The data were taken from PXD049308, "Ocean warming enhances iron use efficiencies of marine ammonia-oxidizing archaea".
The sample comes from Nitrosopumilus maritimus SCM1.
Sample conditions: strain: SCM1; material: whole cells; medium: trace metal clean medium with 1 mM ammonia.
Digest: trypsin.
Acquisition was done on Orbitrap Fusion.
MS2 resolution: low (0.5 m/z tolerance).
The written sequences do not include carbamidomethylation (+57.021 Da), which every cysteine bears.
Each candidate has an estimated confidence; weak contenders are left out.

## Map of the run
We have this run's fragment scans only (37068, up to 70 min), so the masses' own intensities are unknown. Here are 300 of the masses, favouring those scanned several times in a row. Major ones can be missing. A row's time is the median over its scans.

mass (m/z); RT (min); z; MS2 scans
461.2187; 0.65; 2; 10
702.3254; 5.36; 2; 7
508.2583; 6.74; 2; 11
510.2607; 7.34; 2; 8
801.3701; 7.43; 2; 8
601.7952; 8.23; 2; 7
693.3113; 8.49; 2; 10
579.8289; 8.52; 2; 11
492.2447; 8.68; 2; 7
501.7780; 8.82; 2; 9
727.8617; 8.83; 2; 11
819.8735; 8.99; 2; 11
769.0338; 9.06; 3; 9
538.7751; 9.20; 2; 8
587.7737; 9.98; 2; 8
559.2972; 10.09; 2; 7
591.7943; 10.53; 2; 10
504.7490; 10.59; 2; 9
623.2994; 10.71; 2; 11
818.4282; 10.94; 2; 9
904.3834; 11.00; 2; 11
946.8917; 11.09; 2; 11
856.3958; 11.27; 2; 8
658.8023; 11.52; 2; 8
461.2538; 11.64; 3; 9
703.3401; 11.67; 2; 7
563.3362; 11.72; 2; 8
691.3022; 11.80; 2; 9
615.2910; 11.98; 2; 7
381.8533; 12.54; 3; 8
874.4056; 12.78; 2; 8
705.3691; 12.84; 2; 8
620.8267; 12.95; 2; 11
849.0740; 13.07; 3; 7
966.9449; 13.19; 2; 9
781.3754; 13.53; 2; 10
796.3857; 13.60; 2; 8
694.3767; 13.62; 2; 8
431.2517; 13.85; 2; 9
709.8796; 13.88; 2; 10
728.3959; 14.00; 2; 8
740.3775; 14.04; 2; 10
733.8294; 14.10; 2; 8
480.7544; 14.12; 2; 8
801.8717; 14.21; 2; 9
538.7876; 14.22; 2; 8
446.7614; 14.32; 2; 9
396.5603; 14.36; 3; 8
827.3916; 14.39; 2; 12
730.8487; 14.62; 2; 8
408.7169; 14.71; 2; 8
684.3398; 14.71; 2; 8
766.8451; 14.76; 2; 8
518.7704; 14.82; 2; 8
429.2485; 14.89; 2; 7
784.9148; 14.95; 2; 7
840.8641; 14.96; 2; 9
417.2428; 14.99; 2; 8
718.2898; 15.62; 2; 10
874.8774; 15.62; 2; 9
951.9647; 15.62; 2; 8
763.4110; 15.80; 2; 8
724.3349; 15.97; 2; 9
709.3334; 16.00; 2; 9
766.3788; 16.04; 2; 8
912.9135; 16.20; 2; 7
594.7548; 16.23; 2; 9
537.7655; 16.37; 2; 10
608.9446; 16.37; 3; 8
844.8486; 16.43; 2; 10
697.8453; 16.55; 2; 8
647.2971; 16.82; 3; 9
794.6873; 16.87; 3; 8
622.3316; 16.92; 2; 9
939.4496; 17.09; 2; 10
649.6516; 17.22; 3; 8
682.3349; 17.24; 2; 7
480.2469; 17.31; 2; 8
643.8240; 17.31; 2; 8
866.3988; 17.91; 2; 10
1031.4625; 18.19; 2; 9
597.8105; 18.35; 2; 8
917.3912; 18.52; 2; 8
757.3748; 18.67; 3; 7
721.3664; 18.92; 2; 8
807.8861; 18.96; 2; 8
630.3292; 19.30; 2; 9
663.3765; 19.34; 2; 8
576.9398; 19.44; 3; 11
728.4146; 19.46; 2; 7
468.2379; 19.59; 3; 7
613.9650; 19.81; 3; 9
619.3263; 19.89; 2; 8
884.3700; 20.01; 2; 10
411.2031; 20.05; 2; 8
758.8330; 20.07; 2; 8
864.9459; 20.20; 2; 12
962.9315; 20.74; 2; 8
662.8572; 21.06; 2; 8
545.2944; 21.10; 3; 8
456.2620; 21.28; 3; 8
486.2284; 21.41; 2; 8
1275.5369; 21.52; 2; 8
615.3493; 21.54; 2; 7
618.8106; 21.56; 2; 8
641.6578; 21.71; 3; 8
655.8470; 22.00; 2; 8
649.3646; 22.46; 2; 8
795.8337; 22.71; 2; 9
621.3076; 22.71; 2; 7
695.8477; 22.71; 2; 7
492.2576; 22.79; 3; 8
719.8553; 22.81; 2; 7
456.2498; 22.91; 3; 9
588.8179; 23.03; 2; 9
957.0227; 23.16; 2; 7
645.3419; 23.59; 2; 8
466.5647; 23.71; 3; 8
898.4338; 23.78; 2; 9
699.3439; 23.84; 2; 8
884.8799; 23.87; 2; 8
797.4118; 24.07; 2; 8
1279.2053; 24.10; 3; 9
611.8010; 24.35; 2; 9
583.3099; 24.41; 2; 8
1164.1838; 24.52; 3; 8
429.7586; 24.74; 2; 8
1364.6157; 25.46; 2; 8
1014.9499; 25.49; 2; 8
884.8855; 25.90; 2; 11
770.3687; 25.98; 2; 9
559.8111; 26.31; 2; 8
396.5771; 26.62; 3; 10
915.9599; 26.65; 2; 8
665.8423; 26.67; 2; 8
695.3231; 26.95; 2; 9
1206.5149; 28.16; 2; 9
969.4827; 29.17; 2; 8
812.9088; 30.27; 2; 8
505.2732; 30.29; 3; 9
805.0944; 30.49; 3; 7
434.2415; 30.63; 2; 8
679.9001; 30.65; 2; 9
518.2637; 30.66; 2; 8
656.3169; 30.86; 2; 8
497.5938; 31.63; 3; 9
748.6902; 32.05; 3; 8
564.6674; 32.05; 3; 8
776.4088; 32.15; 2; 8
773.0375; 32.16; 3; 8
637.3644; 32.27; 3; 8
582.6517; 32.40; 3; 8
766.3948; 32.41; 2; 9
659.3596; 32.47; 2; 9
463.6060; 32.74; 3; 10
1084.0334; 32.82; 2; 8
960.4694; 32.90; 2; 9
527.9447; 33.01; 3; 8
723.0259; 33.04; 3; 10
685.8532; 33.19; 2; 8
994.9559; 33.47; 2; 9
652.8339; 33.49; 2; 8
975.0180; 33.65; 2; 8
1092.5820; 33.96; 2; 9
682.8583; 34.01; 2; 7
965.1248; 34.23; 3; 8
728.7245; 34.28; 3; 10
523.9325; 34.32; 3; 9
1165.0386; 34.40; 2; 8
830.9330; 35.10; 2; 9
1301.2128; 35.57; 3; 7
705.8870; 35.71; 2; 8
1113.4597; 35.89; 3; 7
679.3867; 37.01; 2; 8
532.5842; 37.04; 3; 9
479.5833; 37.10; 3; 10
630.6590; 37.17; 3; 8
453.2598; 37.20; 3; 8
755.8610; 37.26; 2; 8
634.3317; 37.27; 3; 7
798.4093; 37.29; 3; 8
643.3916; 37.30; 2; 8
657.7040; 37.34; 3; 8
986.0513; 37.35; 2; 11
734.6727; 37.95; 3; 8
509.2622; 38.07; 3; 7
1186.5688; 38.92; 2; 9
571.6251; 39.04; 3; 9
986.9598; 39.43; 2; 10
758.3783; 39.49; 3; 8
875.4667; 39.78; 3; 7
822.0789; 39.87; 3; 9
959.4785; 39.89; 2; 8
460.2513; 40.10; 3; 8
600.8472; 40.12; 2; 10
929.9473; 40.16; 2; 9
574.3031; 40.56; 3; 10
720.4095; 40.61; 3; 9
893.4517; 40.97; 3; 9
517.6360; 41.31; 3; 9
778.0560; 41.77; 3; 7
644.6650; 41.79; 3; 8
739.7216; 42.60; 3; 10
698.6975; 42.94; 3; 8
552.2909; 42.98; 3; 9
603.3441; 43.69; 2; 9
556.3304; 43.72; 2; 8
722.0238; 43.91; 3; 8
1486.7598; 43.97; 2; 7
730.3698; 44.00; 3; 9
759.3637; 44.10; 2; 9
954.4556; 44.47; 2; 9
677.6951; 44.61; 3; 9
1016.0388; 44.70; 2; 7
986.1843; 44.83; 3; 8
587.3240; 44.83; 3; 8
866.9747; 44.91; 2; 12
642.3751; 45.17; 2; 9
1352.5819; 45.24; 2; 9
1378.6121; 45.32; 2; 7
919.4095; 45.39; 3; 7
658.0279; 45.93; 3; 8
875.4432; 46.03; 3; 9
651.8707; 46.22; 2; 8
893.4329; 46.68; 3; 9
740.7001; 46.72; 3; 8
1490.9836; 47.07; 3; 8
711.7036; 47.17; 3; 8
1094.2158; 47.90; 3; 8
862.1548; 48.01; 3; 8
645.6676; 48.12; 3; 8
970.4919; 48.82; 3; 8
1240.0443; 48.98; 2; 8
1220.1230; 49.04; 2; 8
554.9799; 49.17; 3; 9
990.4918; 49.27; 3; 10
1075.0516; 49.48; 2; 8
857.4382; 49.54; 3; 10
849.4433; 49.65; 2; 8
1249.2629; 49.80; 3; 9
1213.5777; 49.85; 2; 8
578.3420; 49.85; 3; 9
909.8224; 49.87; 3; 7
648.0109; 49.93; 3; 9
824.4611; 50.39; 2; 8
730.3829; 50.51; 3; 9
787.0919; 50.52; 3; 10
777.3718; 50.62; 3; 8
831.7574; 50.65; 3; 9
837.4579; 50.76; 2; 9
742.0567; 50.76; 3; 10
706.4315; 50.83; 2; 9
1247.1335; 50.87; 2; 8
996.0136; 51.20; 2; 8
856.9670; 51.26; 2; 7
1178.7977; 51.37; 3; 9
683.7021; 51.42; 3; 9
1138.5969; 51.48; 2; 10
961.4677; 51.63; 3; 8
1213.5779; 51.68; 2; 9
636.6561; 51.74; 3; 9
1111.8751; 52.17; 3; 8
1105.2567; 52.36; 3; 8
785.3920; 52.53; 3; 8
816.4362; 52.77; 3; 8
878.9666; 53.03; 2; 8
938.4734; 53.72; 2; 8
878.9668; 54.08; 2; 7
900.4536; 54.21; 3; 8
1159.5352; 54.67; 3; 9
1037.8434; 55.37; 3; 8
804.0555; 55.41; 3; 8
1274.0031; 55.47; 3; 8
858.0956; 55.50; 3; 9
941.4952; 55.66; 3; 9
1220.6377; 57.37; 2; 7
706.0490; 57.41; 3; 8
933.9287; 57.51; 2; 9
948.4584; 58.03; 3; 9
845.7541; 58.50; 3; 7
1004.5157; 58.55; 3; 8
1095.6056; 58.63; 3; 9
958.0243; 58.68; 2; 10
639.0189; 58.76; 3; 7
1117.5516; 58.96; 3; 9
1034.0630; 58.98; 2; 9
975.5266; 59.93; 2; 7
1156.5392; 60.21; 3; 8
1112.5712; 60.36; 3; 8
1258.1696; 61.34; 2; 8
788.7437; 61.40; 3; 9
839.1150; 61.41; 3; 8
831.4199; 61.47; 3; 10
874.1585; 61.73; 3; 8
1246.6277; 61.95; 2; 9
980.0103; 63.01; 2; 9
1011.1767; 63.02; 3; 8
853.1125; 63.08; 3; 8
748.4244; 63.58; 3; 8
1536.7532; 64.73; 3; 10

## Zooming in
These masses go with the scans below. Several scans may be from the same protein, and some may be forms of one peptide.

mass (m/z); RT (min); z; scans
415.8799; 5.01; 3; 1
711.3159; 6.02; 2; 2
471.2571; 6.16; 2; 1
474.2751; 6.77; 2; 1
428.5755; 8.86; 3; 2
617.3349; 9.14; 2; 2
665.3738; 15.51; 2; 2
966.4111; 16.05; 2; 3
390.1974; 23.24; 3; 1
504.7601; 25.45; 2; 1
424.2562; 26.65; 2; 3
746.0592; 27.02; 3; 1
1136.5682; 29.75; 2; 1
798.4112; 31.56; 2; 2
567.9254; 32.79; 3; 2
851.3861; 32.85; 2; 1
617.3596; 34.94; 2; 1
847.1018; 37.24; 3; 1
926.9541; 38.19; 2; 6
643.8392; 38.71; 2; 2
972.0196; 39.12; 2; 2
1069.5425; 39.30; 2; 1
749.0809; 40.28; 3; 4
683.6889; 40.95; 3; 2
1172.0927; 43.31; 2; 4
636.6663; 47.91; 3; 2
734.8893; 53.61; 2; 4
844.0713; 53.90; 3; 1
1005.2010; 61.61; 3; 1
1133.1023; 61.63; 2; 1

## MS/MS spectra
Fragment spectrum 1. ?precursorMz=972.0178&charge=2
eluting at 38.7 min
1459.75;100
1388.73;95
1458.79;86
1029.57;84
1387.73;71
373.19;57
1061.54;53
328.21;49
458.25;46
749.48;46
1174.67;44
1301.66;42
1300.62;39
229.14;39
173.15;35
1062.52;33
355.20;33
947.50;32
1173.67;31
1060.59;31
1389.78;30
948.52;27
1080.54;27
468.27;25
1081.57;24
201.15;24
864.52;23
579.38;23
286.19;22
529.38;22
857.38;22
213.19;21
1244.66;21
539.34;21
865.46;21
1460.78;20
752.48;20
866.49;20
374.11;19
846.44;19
Peptide matches:
- NNVVETLIITDNTNLNR, 90%
Peaks accounted for: 846.44 -> y7 | 947.50 -> y8 +T | 1060.59 -> y9 +I | 1173.67 -> y10 +I | 1387.73 -> y12 +TL | 229.14 -> b2 +NN | 328.21 -> b3 +V | 539.34 -> b5-NH3 | 752.48 -> b7-H2O | 1080.54 -> b10-NH3 | 201.15 -> a2

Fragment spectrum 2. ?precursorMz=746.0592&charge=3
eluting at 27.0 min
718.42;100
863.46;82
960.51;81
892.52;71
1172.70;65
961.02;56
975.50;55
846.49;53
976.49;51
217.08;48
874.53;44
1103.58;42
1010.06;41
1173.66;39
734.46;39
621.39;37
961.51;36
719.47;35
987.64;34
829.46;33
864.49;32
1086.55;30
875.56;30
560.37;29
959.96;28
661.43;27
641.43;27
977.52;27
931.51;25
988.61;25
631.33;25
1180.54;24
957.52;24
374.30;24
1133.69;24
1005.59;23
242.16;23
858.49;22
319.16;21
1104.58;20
Peptide matches:
- QLHEIIGTLQQEQGTADNIK, 99%
Peaks accounted for: 374.30 -> y3 +NIK | 560.37 -> y5 +AD | 661.43 -> y6 +T | 718.42 -> y7 +G | 846.49 -> y8 +Q | 975.50 -> y9 +E | 1103.58 -> y10 +Q | 242.16 -> b2 +QL | 621.39 -> b5 +HEI | 734.46 -> b6 +I | 892.52 -> b8 +GT | 1005.59 -> b9 +L | 1133.69 -> b10 +Q | 631.33 -> b11^2 +Q | 957.52 -> y9-H2O | 1086.55 -> y10-NH3 | 987.64 -> b9-H2O | 874.53 -> b16^2 or b8-H2O | 719.47 -> y7 13C | 1104.58 -> y10 13C

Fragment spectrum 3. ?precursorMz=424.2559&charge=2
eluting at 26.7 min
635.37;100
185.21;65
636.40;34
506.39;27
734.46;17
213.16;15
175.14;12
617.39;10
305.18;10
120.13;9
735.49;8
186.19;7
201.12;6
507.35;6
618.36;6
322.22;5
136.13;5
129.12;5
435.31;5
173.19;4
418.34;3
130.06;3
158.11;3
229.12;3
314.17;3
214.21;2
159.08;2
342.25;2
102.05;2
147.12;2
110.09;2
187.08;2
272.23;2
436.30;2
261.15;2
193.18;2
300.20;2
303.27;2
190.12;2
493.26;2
Peptide matches:
- LVEALFR, 99%
Peaks accounted for: 175.14 -> y1 +R | 322.22 -> y2 +F | 435.31 -> y3 +L | 506.39 -> y4 +A | 635.37 -> y5 +E | 734.46 -> y6 +V | 213.16 -> b2 +LV | 342.25 -> b3 +E | 158.11 -> y1-NH3 | 305.18 -> y2-NH3 | 418.34 -> y3-NH3 | 617.39 -> y5-H2O | 185.21 -> a2 | 314.17 -> a3 | 120.13 -> F immonium | 507.35 -> y4 13C | 636.40 -> y5 13C | 735.49 -> y6 13C

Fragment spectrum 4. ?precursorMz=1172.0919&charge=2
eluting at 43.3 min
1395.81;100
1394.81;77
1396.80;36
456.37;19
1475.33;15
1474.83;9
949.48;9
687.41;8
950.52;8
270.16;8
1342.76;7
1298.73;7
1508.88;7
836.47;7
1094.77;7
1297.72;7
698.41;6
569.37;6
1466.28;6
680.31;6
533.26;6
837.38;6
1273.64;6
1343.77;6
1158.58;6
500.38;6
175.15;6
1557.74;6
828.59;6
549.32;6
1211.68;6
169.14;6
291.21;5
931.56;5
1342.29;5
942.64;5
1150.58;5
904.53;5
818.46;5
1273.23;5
Peptide matches:
- GLVMFCGALPPEEGGPLGSEVVK, 90%
Peaks accounted for: 828.59 -> y8 | 942.64 -> y10 +GG | 1297.72 -> y13 +PEE | 1394.81 -> y14 +P | 270.16 -> b3 +GLV | 836.47 -> b8 | 949.48 -> b9 +L | 456.37 -> y4-H2O | 818.46 -> b8-H2O | 931.56 -> b9-H2O | 680.31 -> a6

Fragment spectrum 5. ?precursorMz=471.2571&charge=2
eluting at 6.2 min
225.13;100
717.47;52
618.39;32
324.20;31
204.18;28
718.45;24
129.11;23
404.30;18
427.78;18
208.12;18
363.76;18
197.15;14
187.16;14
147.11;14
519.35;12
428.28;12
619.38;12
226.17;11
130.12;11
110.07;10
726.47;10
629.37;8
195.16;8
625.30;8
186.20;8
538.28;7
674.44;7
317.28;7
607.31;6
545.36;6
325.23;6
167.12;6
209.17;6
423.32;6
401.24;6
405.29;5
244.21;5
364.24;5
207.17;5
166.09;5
Peptide matches:
- SHVVDSLGK, 99%
Peaks accounted for: 147.11 -> y1 +K | 204.18 -> y2 +G | 317.28 -> y3 +L | 404.30 -> y4 +S | 519.35 -> y5 +D | 618.39 -> y6 +V | 717.47 -> y7 +V | 427.78 -> y8^2 +H | 225.13 -> b2 +SH | 324.20 -> b3 +V | 423.32 -> b4 +V | 538.28 -> b5 +D | 625.30 -> b6 +S | 129.11 -> y1-H2O | 186.20 -> y2-H2O | 187.16 -> y2-NH3 | 207.17 -> b2-H2O | 208.12 -> b2-NH3 | 607.31 -> b6-H2O | 197.15 -> a2 | 110.07 -> H immonium | 619.38 -> y6 13C | 718.45 -> y7 13C

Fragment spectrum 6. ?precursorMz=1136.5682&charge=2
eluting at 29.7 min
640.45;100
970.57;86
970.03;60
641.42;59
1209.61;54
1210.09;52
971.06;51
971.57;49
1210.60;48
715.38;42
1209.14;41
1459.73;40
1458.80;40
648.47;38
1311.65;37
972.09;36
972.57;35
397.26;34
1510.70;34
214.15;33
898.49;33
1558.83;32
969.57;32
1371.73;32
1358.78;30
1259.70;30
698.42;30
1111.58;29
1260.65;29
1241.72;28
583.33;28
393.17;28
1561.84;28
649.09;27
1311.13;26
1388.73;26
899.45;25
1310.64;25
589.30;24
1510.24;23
Peptide matches:
- TGSQLEVVSGSAEHGNMLASLGK, 60%
- anything else, 40%
Peaks accounted for: 1371.73 -> y14 | 1458.80 -> y15 +S | 715.38 -> b7 | 649.09 -> y13-H2O^2 | 698.42 -> b7-NH3 | 1459.73 -> y15 13C

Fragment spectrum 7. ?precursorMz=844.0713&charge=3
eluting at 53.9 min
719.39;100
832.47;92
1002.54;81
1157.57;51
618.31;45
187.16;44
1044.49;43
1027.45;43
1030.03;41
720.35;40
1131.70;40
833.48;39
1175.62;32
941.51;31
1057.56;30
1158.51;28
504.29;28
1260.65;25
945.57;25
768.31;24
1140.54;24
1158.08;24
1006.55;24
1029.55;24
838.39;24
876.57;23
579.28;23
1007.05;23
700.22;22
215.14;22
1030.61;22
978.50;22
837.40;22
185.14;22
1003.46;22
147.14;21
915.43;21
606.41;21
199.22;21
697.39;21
Peptide matches:
- FFCNQAFELLEEGILTNNNEK, 99%
Peaks accounted for: 147.14 -> y1 +K | 504.29 -> y4 +NNE | 618.31 -> y5 +N | 719.39 -> y6 +T | 832.47 -> y7 +L | 945.57 -> y8 +I | 1002.54 -> y9 +G | 1131.70 -> y10 +E | 1260.65 -> y11 +E | 697.39 -> b5 | 768.31 -> b6 +A | 915.43 -> b7 +F | 1044.49 -> b8 +E | 1157.57 -> b9 +L | 579.28 -> b9^2 | 700.22 -> b11^2 +LE | 1029.55 -> y18-H2O^2 | 1027.45 -> b8-NH3 | 1140.54 -> b9-NH3 | 838.39 -> precursor-H2O^3 | 720.35 -> y6 13C | 833.48 -> y7 13C | 1003.46 -> y9 13C

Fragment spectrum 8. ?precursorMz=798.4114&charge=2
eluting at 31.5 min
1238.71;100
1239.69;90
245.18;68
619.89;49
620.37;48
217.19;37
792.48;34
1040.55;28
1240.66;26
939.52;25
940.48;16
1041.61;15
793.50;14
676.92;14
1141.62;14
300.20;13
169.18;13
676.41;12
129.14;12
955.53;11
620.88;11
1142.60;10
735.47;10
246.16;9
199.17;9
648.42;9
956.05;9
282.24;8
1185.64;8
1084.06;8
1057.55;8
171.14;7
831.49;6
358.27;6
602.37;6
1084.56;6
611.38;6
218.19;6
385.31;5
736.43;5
Peptide matches:
- LMIPTTFGSGSEVTR, 99%
Peaks accounted for: 648.42 -> y6 | 735.47 -> y7 +S | 792.48 -> y8 +G | 939.52 -> y9 +F | 1040.55 -> y10 +T | 1141.62 -> y11 +T | 1238.71 -> y12 +P | 619.89 -> y12^2 | 676.41 -> y13^2 +I | 245.18 -> b2 +LM | 217.19 -> a2 | 736.43 -> y7 13C | 793.50 -> y8 13C | 940.48 -> y9 13C | 1041.61 -> y10 13C | 1142.60 -> y11 13C | 1239.69 -> y12 13C

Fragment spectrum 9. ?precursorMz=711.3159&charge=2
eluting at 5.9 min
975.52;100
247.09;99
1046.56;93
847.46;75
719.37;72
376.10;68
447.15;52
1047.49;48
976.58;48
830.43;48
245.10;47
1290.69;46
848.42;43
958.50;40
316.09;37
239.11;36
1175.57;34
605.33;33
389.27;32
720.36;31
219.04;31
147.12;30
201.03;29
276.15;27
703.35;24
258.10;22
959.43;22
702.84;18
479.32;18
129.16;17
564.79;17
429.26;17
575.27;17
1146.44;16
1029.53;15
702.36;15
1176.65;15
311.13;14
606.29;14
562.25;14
Peptide matches:
- MDEAQQNSEIEK, 99%
Peaks accounted for: 147.12 -> y1 +K | 276.15 -> y2 +E | 389.27 -> y3 +I | 605.33 -> y5 +SE | 719.37 -> y6 +N | 847.46 -> y7 +Q | 975.52 -> y8 +Q | 1046.56 -> y9 +A | 1175.57 -> y10 +E | 1290.69 -> y11 +D | 247.09 -> b2 +MD | 376.10 -> b3 +E | 447.15 -> b4 +A | 575.27 -> b5 +Q | 703.35 -> b6 +Q | 1146.44 -> b10 | 129.16 -> y1-H2O | 258.10 -> y2-H2O | 830.43 -> y7-NH3 | 958.50 -> y8-NH3 | 479.32 -> y8-H2O^2 | 1029.53 -> y9-NH3 | 429.26 -> b4-H2O | 219.04 -> a2 | 606.29 -> y5 13C | 720.36 -> y6 13C | 848.42 -> y7 13C | 959.43 -> y8-NH3 13C | 976.58 -> y8 13C | 1047.49 -> y9 13C | 1176.65 -> y10 13C

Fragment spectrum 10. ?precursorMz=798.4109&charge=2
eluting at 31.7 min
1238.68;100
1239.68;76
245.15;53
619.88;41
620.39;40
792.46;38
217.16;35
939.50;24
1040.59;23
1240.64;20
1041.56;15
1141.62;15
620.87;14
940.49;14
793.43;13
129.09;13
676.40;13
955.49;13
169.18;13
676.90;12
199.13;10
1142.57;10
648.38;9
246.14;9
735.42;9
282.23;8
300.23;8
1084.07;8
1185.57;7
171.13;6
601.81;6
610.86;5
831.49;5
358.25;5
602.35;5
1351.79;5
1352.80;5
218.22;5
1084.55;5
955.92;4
Same precursor as scan 8 and at about the same time. Shared peaks include scan 8's y7, y8, y9, y10, y11, y12, y12^2 and y13^2.
Peptide matches:
- LMIPTTFGSGSEVTR, 99%
Peaks accounted for: 648.38 -> y6 | 735.42 -> y7 +S | 792.46 -> y8 +G | 939.50 -> y9 +F | 1040.59 -> y10 +T | 1141.62 -> y11 +T | 1238.68 -> y12 +P | 619.88 -> y12^2 | 1351.79 -> y13 +I | 676.40 -> y13^2 | 245.15 -> b2 +LM | 610.86 -> y12-H2O^2 | 217.16 -> a2 | 793.43 -> y8 13C | 940.49 -> y9 13C | 1041.56 -> y10 13C | 1142.57 -> y11 13C | 1239.68 -> y12 13C | 1352.80 -> y13 13C

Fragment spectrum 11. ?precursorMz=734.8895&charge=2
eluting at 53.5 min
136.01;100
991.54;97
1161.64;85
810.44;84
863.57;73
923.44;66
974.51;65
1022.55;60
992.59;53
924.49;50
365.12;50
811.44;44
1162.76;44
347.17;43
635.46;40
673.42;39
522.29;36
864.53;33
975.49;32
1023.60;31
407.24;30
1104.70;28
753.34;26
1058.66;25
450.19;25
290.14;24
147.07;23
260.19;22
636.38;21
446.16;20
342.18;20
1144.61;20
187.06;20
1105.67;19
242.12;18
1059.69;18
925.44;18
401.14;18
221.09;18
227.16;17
Peptide matches:
- GSYGLQEVIDFLK, 99%
Peaks accounted for: 147.07 -> y1 +K | 260.19 -> y2 +L | 407.24 -> y3 +F | 522.29 -> y4 +D | 635.46 -> y5 +I | 863.57 -> y7 +EV | 991.54 -> y8 +Q | 1104.70 -> y9 +L | 1161.64 -> y10 +G | 365.12 -> b4 | 242.12 -> y2-H2O | 1144.61 -> y10-NH3 | 290.14 -> b3-H2O | 347.17 -> b4-H2O | 450.19 -> a5 | 136.01 -> Y immonium | 636.38 -> y5 13C | 864.53 -> y7 13C | 992.59 -> y8 13C | 1105.67 -> y9 13C | 1162.76 -> y10 13C

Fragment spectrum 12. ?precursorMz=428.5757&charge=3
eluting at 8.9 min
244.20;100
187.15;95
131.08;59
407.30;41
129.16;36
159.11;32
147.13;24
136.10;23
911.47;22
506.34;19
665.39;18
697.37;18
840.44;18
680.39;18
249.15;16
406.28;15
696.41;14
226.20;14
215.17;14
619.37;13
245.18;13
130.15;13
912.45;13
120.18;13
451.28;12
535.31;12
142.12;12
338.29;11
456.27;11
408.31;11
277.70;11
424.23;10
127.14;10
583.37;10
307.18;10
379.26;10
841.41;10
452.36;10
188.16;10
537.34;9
Peptide matches:
- IQHGTQIVYPK, 99%
Peaks accounted for: 147.13 -> y1 +K | 244.20 -> y2 +P | 407.30 -> y3 +Y | 506.34 -> y4 +V | 619.37 -> y5 +I | 379.26 -> b3 +IQH | 537.34 -> b5 +GT | 665.39 -> b6 +Q | 129.16 -> y1-H2O | 226.20 -> y2-H2O | 136.10 -> Y immonium

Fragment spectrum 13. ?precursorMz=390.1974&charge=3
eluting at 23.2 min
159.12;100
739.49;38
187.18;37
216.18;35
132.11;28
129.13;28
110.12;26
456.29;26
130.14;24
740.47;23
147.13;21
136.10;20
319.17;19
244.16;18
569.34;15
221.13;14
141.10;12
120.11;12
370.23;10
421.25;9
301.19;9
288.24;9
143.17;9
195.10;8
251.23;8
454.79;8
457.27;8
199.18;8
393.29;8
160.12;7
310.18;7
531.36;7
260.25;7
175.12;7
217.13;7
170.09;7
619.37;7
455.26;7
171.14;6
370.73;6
Peptide matches:
- DAGWGLLHGDK, 99%
Peaks accounted for: 147.13 -> y1 +K | 319.17 -> y3 +GD | 456.29 -> y4 +H | 569.34 -> y5 +L | 739.49 -> y7 +GL | 370.23 -> y7^2 | 187.18 -> b2 +DA | 129.13 -> y1-H2O | 216.18 -> a3 | 244.16 -> b3 or b5^2 | 110.12 -> H immonium | 159.12 -> W immonium | 457.27 -> y4 13C | 740.47 -> y7 13C

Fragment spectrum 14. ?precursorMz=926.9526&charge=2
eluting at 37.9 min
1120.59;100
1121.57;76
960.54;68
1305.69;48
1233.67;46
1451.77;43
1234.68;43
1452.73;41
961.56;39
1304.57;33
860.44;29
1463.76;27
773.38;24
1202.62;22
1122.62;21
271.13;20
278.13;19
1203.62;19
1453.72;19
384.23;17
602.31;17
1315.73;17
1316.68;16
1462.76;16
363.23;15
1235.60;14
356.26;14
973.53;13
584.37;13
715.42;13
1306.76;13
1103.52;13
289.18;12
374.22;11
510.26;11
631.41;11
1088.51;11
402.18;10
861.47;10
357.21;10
Peptide matches:
- GSGSIFAICPTMNQLEK, 90%
Peaks accounted for: 631.41 -> y5 | 960.54 -> y8 +PTM | 1120.59 -> y9 +C | 1233.67 -> y10 +I | 1304.57 -> y11 +A | 1451.77 -> y12 +F | 289.18 -> b4 | 402.18 -> b5 +I | 1103.52 -> y9-NH3 | 271.13 -> b4-H2O | 384.23 -> b5-H2O | 602.31 -> b7-H2O | 715.42 -> b8-H2O | 374.22 -> a5 | 961.56 -> y8 13C | 1121.57 -> y9 13C | 1234.68 -> y10 13C | 1452.73 -> y12 13C

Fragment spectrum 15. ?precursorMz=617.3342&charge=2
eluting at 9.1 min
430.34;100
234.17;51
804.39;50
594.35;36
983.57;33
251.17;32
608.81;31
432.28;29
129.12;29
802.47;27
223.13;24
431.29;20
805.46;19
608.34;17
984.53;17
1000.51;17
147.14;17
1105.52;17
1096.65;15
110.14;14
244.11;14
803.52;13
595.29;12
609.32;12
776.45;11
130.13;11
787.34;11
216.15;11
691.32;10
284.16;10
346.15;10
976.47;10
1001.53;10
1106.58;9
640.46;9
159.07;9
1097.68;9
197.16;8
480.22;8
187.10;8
Peptide matches:
- HLDNNPIPVSK, 99%
Peaks accounted for: 147.14 -> y1 +K | 234.17 -> y2 +S | 430.34 -> y4 +PV | 640.46 -> y6 +PI | 983.57 -> y9 +DNN | 1096.65 -> y10 +L | 251.17 -> b2 +HL | 480.22 -> b4 +DN | 594.35 -> b5 +N | 691.32 -> b6 +P | 346.15 -> b6^2 | 804.39 -> b7 +I | 1000.51 -> b9 +PV | 129.12 -> y1-H2O | 216.15 -> y2-H2O | 787.34 -> b7-NH3 | 223.13 -> a2 | 776.45 -> a7 | 608.81 -> precursor-H2O^2 | 431.29 -> y4 13C | 595.29 -> b5 13C | 805.46 -> b7 13C | 984.53 -> y9 13C | 1001.53 -> b9 13C | 1097.68 -> y10 13C

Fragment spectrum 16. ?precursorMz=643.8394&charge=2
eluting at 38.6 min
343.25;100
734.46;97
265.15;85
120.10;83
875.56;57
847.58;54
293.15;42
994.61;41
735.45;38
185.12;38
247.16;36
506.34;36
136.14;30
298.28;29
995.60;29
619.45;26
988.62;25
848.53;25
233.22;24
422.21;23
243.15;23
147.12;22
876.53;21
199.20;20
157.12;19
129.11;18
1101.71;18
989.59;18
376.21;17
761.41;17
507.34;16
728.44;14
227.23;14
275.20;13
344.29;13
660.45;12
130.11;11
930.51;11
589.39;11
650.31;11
Peptide matches:
- EYFIDIYPVK, 99%
Peaks accounted for: 147.12 -> y1 +K | 343.25 -> y3 +PV | 506.34 -> y4 +Y | 619.45 -> y5 +I | 734.46 -> y6 +D | 847.58 -> y7 +I | 994.61 -> y8 +F | 293.15 -> b2 +EY | 129.11 -> y1-H2O | 275.20 -> b2-H2O | 422.21 -> b3-H2O | 650.31 -> b5-H2O | 265.15 -> a2 | 120.10 -> F immonium | 136.14 -> Y immonium | 507.34 -> y4 13C | 735.45 -> y6 13C | 848.53 -> y7 13C | 995.60 -> y8 13C

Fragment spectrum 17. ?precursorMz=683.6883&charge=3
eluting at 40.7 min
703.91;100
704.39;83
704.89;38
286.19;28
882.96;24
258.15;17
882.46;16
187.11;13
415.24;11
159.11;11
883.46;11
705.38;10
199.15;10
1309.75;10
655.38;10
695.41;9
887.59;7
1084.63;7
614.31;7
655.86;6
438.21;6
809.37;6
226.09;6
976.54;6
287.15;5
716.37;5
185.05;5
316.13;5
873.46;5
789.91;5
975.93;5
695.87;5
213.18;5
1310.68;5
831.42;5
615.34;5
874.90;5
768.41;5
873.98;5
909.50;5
Peptide matches:
- VWEIDPPKDLNQYLYR, 99%
Peaks accounted for: 226.09 -> y3^2 +LYR | 614.31 -> y4 +Y | 1084.63 -> y8 | 1309.75 -> y10 +PK | 655.38 -> y10^2 | 703.91 -> y11^2 +P | 882.46 -> y14^2 +EID | 286.19 -> b2 +VW | 415.24 -> b3 +E | 873.46 -> y14-H2O^2 | 258.15 -> a2 | 159.11 -> W immonium | 1310.68 -> y10 13C

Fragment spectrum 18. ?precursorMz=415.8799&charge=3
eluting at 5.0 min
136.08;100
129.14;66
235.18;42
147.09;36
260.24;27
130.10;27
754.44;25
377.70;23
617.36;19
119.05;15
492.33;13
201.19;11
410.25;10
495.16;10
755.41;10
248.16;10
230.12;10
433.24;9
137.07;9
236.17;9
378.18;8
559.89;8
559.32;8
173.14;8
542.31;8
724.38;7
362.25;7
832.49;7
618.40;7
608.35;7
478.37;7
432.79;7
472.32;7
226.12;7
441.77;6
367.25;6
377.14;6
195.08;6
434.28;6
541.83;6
Peptide matches:
- YVTQHNQDLK, 99%
Peaks accounted for: 147.09 -> y1 +K | 260.24 -> y2 +L | 617.36 -> y5 +NQD | 754.44 -> y6 +H | 377.70 -> y6^2 | 441.77 -> y7^2 +Q | 129.14 -> y1-H2O | 432.79 -> y7-H2O^2 | 235.18 -> a2 | 492.33 -> b4 or y8^2 | 410.25 -> precursor-H2O^3 | 136.08 -> Y immonium | 618.40 -> y5 13C | 755.41 -> y6 13C

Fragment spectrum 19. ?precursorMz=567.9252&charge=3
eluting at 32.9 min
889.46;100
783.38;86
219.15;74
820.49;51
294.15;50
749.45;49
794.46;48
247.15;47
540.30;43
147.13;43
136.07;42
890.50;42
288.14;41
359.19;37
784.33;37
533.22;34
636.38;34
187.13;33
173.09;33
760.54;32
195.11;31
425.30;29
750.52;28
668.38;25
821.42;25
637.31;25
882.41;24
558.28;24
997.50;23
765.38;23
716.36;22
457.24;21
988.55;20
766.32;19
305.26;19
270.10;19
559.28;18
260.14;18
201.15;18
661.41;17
Peptide matches:
- GHVYTFDVDENFMK, 99%
Peaks accounted for: 147.13 -> y1 +K | 425.30 -> y3 +FM | 270.10 -> y4^2 +N | 668.38 -> y5 +E | 783.38 -> y6 +D | 882.41 -> y7 +V | 997.50 -> y8 +D | 195.11 -> b2 +GH | 294.15 -> b3 +V | 457.24 -> b4 +Y | 558.28 -> b5 +T | 820.49 -> b7 +FD | 260.14 -> y2-H2O | 765.38 -> y6-H2O | 540.30 -> b5-H2O | 136.07 -> Y immonium | 784.33 -> y6 13C | 821.42 -> b7 13C

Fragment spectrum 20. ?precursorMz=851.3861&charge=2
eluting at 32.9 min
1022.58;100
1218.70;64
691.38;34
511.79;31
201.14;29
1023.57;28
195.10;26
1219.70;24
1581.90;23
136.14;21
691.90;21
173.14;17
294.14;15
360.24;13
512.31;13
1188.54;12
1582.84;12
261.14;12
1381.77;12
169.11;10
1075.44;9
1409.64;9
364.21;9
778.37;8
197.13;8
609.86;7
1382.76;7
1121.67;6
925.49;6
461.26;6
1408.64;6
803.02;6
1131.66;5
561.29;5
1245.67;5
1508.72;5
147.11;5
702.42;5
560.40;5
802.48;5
The same neutral mass as scan 19, in a different charge state and at about the same time. Recurring here: scan 19's b2, b3 and y1.
Peptide matches:
- GHVYTFDVDENFMK, 90%
Peaks accounted for: 147.11 -> y1 +K | 1245.67 -> y10 | 1408.64 -> y11 +Y | 195.10 -> b2 +GH | 294.14 -> b3 +V | 778.37 -> b13^2 | 261.14 -> y2-NH3 | 802.48 -> b7-H2O | 136.14 -> Y immonium

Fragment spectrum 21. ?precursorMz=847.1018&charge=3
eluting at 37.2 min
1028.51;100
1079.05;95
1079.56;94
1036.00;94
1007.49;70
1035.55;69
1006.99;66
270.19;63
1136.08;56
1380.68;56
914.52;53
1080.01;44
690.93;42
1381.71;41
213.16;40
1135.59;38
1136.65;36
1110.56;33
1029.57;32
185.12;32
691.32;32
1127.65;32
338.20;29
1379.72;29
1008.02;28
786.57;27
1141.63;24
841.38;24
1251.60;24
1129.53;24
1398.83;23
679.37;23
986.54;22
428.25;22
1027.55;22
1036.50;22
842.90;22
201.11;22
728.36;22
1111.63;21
Peptide matches:
- GLVISGPGPTKEDFINGNYLEYR, 99%
Peaks accounted for: 338.20 -> y2 +YR | 914.52 -> y7 | 1028.51 -> y8 +N | 1141.63 -> y9 +I | 1006.99 -> y17^2 | 1035.55 -> y18^2 +G | 1079.05 -> y19^2 +S | 1135.59 -> y20^2 +I | 270.19 -> b3 +GLV | 1251.60 -> b13 | 1398.83 -> b14 +F | 690.93 -> y18^3 or b14-H2O^2 | 841.38 -> precursor-H2O^3 | 1029.57 -> y8 13C

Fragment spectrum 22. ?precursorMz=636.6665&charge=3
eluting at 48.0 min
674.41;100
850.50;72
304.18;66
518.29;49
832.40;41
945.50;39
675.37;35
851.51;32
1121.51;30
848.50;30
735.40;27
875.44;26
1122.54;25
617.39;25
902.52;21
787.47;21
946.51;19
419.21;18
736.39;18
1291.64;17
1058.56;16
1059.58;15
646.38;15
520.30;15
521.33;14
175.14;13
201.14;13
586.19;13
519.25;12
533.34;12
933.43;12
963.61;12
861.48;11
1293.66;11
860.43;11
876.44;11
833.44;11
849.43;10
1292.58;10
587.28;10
Peptide matches:
- DMLKDDNLIGFLAIDSK, 90%
Peaks accounted for: 175.14 -> y3^2 +DSK | 533.34 -> y5 +AI | 646.38 -> y6 +L | 850.50 -> y8 +GF | 963.61 -> y9 +I | 832.40 -> b7 | 945.50 -> b8 +L | 1058.56 -> b9 +I | 586.19 -> b5-NH3 | 833.44 -> b7 13C | 851.51 -> y8 13C | 946.51 -> b8 13C

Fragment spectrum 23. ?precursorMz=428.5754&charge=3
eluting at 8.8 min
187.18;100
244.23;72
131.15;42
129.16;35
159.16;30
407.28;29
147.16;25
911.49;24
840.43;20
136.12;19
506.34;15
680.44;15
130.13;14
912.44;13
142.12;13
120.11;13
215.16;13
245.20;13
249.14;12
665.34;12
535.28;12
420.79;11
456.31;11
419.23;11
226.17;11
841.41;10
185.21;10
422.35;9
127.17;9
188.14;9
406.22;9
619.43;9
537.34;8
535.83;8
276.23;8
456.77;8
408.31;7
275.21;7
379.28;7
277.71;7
Same precursor as scan 12 and at about the same time. Shared peaks include scan 12's b3, b5, b6, y1, y2, y3, y4 and y5.
Peptide matches:
- IQHGTQIVYPK, 99%
Peaks accounted for: 147.16 -> y1 +K | 244.23 -> y2 +P | 407.28 -> y3 +Y | 506.34 -> y4 +V | 619.43 -> y5 +I | 379.28 -> b3 +IQH | 537.34 -> b5 +GT | 665.34 -> b6 +Q | 129.16 -> y1-H2O | 226.17 -> y2-H2O | 419.23 -> b4-NH3 | 136.12 -> Y immonium

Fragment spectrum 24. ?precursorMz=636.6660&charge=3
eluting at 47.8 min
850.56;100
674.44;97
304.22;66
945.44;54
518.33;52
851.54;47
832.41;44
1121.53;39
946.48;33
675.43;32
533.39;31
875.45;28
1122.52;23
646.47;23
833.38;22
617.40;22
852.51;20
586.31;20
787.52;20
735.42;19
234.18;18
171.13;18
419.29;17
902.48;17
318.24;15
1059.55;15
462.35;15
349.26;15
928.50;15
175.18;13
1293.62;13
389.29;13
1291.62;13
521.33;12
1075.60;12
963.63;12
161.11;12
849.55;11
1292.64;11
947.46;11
The same precursor as scan 22 and at about the same time. Shared peaks include scan 22's b7, b8, y3^2, y5, y6, y8 and y9.
Peptide matches:
- DMLKDDNLIGFLAIDSK, 99%
Peaks accounted for: 234.18 -> y2 +SK | 349.26 -> y3 +D | 175.18 -> y3^2 | 462.35 -> y4 +I | 533.39 -> y5 +A | 646.47 -> y6 +L | 850.56 -> y8 +GF | 963.63 -> y9 +I | 832.41 -> b7 | 945.44 -> b8 +L | 586.31 -> b5-NH3 | 928.50 -> b8-NH3 | 833.38 -> b7 13C | 851.54 -> y8 13C | 946.48 -> b8 13C

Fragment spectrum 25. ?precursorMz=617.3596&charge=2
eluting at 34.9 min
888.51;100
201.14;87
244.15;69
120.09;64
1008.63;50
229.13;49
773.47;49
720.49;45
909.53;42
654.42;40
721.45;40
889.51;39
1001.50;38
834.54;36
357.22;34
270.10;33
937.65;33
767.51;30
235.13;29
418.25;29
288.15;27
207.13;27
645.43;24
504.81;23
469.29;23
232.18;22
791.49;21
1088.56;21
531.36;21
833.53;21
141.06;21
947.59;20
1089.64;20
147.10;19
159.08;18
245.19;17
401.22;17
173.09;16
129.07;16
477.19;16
Peptide matches:
- GTELITVYIPK, 99%
Peaks accounted for: 147.10 -> y1 +K | 244.15 -> y2 +P | 357.22 -> y3 +I | 720.49 -> y6 +TVY | 833.53 -> y7 +I | 159.08 -> b2 +GT | 288.15 -> b3 +E | 401.22 -> b4 +L | 129.07 -> y1-H2O | 141.06 -> b2-H2O | 270.10 -> b3-H2O

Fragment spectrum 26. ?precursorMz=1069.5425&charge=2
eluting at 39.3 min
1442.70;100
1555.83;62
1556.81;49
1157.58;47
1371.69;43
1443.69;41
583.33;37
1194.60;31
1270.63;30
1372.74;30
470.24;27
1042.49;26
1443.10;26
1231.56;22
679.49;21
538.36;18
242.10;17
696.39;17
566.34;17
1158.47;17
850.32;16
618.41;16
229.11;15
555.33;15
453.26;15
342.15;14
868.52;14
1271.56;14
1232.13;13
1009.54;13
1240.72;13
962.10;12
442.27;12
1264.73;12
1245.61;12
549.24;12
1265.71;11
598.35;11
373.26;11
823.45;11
Peptide matches:
- LQNNIIATIDSSYSGSEGIR, 99%
Peaks accounted for: 618.41 -> y6 | 1042.49 -> y10 | 1157.58 -> y11 +D | 1270.63 -> y12 +I | 1371.69 -> y13 +T | 1442.70 -> y14 +A | 1555.83 -> y15 +I | 242.10 -> b2 +LQ | 470.24 -> b4 +NN | 583.33 -> b5 +I | 696.39 -> b6 +I | 453.26 -> b4-NH3 | 566.34 -> b5-NH3 | 679.49 -> b6-NH3 | 442.27 -> a4 | 555.33 -> a5 | 868.52 -> b8 or y8 | 1158.47 -> y11 13C | 1271.56 -> y12 13C | 1372.74 -> y13 13C | 1556.81 -> y15 13C

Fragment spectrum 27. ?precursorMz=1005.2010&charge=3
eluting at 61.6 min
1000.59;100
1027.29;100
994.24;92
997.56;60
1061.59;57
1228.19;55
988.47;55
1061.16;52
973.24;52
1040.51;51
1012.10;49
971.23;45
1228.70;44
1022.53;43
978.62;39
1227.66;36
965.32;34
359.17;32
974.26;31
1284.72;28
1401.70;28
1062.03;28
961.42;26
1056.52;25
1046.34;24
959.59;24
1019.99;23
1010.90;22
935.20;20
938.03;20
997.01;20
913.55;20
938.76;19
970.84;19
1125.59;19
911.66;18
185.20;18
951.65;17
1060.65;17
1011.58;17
Peptide matches:
- LVSFLGFEPITLEQSLDHATETILPDK, 60%
- anything else, 40%
Peaks accounted for: 359.17 -> y3 +PDK | 1061.16 -> y19^2 | 1125.59 -> y20^2 +E | 1227.66 -> y22^2 +GF | 1401.70 -> y25^2 +SFL | 1040.51 -> b19-H2O^2 | 185.20 -> a2

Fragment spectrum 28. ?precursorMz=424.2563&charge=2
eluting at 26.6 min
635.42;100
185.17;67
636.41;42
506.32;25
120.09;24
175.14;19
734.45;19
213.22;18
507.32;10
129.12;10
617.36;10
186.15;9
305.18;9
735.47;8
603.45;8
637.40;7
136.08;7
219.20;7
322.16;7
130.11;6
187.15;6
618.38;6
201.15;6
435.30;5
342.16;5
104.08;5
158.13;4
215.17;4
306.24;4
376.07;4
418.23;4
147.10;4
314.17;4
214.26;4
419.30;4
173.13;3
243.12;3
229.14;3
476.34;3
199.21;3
Same precursor as scan 3 and at about the same time. Shared peaks include that scan's b2, b3, y1, y2, y3, y4, y5 and y6.
Peptide matches:
- LVEALFR, 99%
Peaks accounted for: 175.14 -> y1 +R | 322.16 -> y2 +F | 435.30 -> y3 +L | 506.32 -> y4 +A | 635.42 -> y5 +E | 734.45 -> y6 +V | 213.22 -> b2 +LV | 342.16 -> b3 +E | 158.13 -> y1-NH3 | 305.18 -> y2-NH3 | 418.23 -> y3-NH3 | 617.36 -> y5-H2O | 185.17 -> a2 | 314.17 -> a3 | 120.09 -> F immonium | 507.32 -> y4 13C | 636.41 -> y5 13C | 735.47 -> y6 13C

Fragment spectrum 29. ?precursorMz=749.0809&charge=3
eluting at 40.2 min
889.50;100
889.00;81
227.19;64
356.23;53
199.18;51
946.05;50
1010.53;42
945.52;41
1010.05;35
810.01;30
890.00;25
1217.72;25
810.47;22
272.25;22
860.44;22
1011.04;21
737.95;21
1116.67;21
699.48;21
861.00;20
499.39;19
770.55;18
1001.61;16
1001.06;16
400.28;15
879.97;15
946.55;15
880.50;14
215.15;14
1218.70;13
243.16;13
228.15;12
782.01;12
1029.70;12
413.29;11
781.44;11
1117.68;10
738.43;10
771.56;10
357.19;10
Peptide matches:
- ILEIGTGSGSLTSCVASIVKPR, 99%
Peaks accounted for: 272.25 -> y2 +PR | 400.28 -> y3 +K | 499.39 -> y4 +V | 699.48 -> y6 +SI | 770.55 -> y7 +A | 1029.70 -> y9 +CV | 1116.67 -> y10 +S | 1217.72 -> y11 +T | 737.95 -> y14^2 +GSL | 781.44 -> y15^2 +S | 810.01 -> y16^2 +G | 860.44 -> y17^2 +T | 889.00 -> y18^2 +G | 945.52 -> y19^2 +I | 1010.05 -> y20^2 +E | 227.19 -> b2 +IL | 356.23 -> b3 +E | 879.97 -> y18-H2O^2 | 1001.06 -> y20-H2O^2 | 199.18 -> a2 | 357.19 -> b3 13C | 1117.68 -> y10 13C | 1218.70 -> y11 13C

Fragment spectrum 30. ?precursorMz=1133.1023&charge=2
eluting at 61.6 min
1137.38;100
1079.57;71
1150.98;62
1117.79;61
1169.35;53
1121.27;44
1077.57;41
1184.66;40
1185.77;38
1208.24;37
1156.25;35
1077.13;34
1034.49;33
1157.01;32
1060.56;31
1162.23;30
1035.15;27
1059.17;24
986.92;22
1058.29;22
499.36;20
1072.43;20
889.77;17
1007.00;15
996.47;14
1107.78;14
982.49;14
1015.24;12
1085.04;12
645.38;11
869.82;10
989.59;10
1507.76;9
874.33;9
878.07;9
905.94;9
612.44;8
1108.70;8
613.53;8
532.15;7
Peptide matches:
- DMDVALIDLGDPWIVIPQVR, 90%
Peaks accounted for: 499.36 -> y4 | 612.44 -> y5 +I | 1107.78 -> y9 | 1507.76 -> y13 | 532.15 -> b5 | 645.38 -> b6 +L | 1108.70 -> y9 13C

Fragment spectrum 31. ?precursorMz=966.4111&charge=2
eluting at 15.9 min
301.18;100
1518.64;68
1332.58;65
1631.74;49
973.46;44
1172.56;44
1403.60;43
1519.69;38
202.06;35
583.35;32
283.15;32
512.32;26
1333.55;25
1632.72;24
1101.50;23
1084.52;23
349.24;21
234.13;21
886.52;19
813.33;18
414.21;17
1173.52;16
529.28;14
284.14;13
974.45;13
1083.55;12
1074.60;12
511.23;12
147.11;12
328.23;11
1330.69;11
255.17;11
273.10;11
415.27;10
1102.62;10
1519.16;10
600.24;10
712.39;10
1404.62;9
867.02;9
Peptide matches:
- NSVIDACAQCTEAYDSK, 99%
Peaks accounted for: 147.11 -> y1 +K | 234.13 -> y2 +S | 349.24 -> y3 +D | 583.35 -> y5 +AY | 712.39 -> y6 +E | 813.33 -> y7 +T | 973.46 -> y8 +C | 1101.50 -> y9 +Q | 1172.56 -> y10 +A | 1332.58 -> y11 +C | 1403.60 -> y12 +A | 1518.64 -> y13 +D | 1631.74 -> y14 +I | 202.06 -> b2 +NS | 301.18 -> b3 +V | 414.21 -> b4 +I | 529.28 -> b5 +D | 600.24 -> b6 +A | 1083.55 -> y9-H2O | 1084.52 -> y9-NH3 | 283.15 -> b3-H2O | 511.23 -> b5-H2O | 273.10 -> a3 | 512.32 -> y4 or b5-NH3 | 974.45 -> y8 13C | 1102.62 -> y9 13C | 1173.52 -> y10 13C | 1333.55 -> y11 13C | 1404.62 -> y12 13C | 1632.72 -> y14 13C

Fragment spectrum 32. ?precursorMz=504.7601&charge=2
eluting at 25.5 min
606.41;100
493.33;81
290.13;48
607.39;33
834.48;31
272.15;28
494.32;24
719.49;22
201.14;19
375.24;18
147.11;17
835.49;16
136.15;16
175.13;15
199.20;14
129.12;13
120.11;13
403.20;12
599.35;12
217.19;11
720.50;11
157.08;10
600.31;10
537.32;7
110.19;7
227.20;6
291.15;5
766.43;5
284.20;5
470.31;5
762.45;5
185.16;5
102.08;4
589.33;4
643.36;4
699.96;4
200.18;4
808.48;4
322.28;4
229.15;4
Peptide matches:
- SSDILGNFR, 99%
Peaks accounted for: 322.28 -> y2 +FR | 493.33 -> y4 +GN | 606.41 -> y5 +L | 719.49 -> y6 +I | 834.48 -> y7 +D | 290.13 -> b3 +SSD | 403.20 -> b4 +I | 589.33 -> y5-NH3 | 157.08 -> b2-H2O | 272.15 -> b3-H2O | 147.11 -> a2 | 375.24 -> a4 | 175.13 -> b2 or y1 | 120.11 -> F immonium | 494.32 -> y4 13C | 607.39 -> y5 13C | 720.50 -> y6 13C | 835.49 -> y7 13C

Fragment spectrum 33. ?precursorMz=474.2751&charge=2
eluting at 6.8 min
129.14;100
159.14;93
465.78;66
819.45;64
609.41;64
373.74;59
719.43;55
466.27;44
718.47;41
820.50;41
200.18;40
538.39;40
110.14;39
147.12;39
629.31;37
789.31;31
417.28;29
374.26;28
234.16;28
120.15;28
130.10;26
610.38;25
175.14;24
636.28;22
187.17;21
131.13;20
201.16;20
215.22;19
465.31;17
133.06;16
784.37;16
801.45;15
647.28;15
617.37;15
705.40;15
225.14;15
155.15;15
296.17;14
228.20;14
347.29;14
Peptide matches:
- KTLEELSK, 99%
Peaks accounted for: 147.12 -> y1 +K | 234.16 -> y2 +S | 347.29 -> y3 +L | 718.47 -> y6 +LEE | 819.45 -> y7 +T | 801.45 -> b7 | 129.14 -> y1-H2O | 784.37 -> b7-NH3 | 465.31 -> precursor-H2O^2 | 820.50 -> y7 13C

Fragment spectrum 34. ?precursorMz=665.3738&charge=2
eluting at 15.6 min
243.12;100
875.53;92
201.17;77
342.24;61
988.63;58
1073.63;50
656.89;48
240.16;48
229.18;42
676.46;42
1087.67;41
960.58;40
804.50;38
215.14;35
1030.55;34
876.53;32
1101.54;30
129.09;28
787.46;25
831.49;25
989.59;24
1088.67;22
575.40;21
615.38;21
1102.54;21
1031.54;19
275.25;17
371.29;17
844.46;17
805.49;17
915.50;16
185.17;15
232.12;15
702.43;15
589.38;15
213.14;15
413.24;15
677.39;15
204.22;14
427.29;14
Peptide matches:
- IEVLAQTGSGVAGK, 99%
Peaks accounted for: 204.22 -> y2 +GK | 275.25 -> y3 +A | 575.40 -> y7 | 676.46 -> y8 +T | 804.50 -> y9 +Q | 875.53 -> y10 +A | 988.63 -> y11 +L | 1087.67 -> y12 +V | 243.12 -> b2 +IE | 342.24 -> b3 +V | 129.09 -> y1-H2O | 413.24 -> y5-H2O | 787.46 -> y9-NH3 | 215.14 -> a2 | 427.29 -> a4 | 677.39 -> y8 13C | 805.49 -> y9 13C | 876.53 -> y10 13C | 989.59 -> y11 13C | 1088.67 -> y12 13C

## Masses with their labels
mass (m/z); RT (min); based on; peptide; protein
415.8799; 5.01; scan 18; YVTQHNQDLK; tRNA methyltransferase complex GCD14 subunit (A9A497)
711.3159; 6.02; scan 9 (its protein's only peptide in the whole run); MDEAQQNSEIEK; Uncharacterized protein (A9A4K0) (rests on one peptide)
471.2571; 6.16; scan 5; SHVVDSLGK; prf1
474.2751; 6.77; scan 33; KTLEELSK; prf1
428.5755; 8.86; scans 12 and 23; IQHGTQIVYPK; tRNA methyltransferase complex GCD14 subunit (A9A497)
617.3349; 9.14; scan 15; HLDNNPIPVSK; Iron-containing alcohol dehydrogenase (A9A1T6)
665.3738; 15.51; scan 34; IEVLAQTGSGVAGK; prf1
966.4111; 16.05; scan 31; NSVIDACAQCTEAYDSK; Iron-containing alcohol dehydrogenase (A9A1T6)
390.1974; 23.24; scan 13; DAGWGLLHGDK; prf1
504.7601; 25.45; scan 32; SSDILGNFR; prf1
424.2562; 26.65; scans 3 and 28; LVEALFR; prf1
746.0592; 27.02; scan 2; QLHEIIGTLQQEQGTADNIK; prf1
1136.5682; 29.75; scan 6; TGSQLEVVSGSAEHGNMLASLGK (uncertain); prf1, if the peptide is right
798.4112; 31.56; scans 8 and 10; LMIPTTFGSGSEVTR; Iron-containing alcohol dehydrogenase (A9A1T6)
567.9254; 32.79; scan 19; GHVYTFDVDENFMK; tRNA methyltransferase complex GCD14 subunit (A9A497)
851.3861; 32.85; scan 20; GHVYTFDVDENFMK; tRNA methyltransferase complex GCD14 subunit (A9A497)
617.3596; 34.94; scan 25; GTELITVYIPK; prf1
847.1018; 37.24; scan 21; GLVISGPGPTKEDFINGNYLEYR; prf1
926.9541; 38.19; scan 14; GSGSIFAICPTMNQLEK; tRNA methyltransferase complex GCD14 subunit (A9A497)
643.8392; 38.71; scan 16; EYFIDIYPVK; prf1
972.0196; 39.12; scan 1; NNVVETLIITDNTNLNR; prf1
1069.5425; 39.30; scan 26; LQNNIIATIDSSYSGSEGIR; prf1
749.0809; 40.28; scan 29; ILEIGTGSGSLTSCVASIVKPR; tRNA methyltransferase complex GCD14 subunit (A9A497)
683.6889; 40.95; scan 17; VWEIDPPKDLNQYLYR; prf1
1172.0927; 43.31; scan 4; GLVMFCGALPPEEGGPLGSEVVK; prf1
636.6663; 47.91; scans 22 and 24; DMLKDDNLIGFLAIDSK; prf1
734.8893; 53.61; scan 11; GSYGLQEVIDFLK; prf1
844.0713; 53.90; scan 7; FFCNQAFELLEEGILTNNNEK; Iron-containing alcohol dehydrogenase (A9A1T6)
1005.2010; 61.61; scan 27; LVSFLGFEPITLEQSLDHATETILPDK (uncertain); Iron-containing alcohol dehydrogenase (A9A1T6), if the peptide is right
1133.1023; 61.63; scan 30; DMDVALIDLGDPWIVIPQVR; tRNA methyltransferase complex GCD14 subunit (A9A497)

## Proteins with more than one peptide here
- Scans 1, 2, 3, 4, 5, 11, 13, 16, 17, 21, 22, 24, 25, 26, 28, 32, 33 and 34: 16 peptides of Peptide chain release factor subunit 1 (prf1, A9A1E3). These scans cover residues 19-26, 31-41, 44-63, 69-77, 92-130, 142-183, 215-267, 273-281, 288-294 and 303-332 of its 426 residues. Scan 6 may belong here too.
- Scans 7, 8, 10, 15 and 31: 4 peptides of Iron-containing alcohol dehydrogenase (Nmar_0161, A9A1T6). These scans cover residues 102-116, 156-172, 180-200 and 288-298 of its 311 residues. Scan 27 may belong here too.
- Scans 12, 14, 18, 19, 20, 23, 29 and 30: 6 peptides of tRNA methyltransferase complex GCD14 subunit (Nmar_0690, A9A497). These scans cover residues 73-83, 100-135, 149-158, 167-186 and 191-207 of its 293 residues.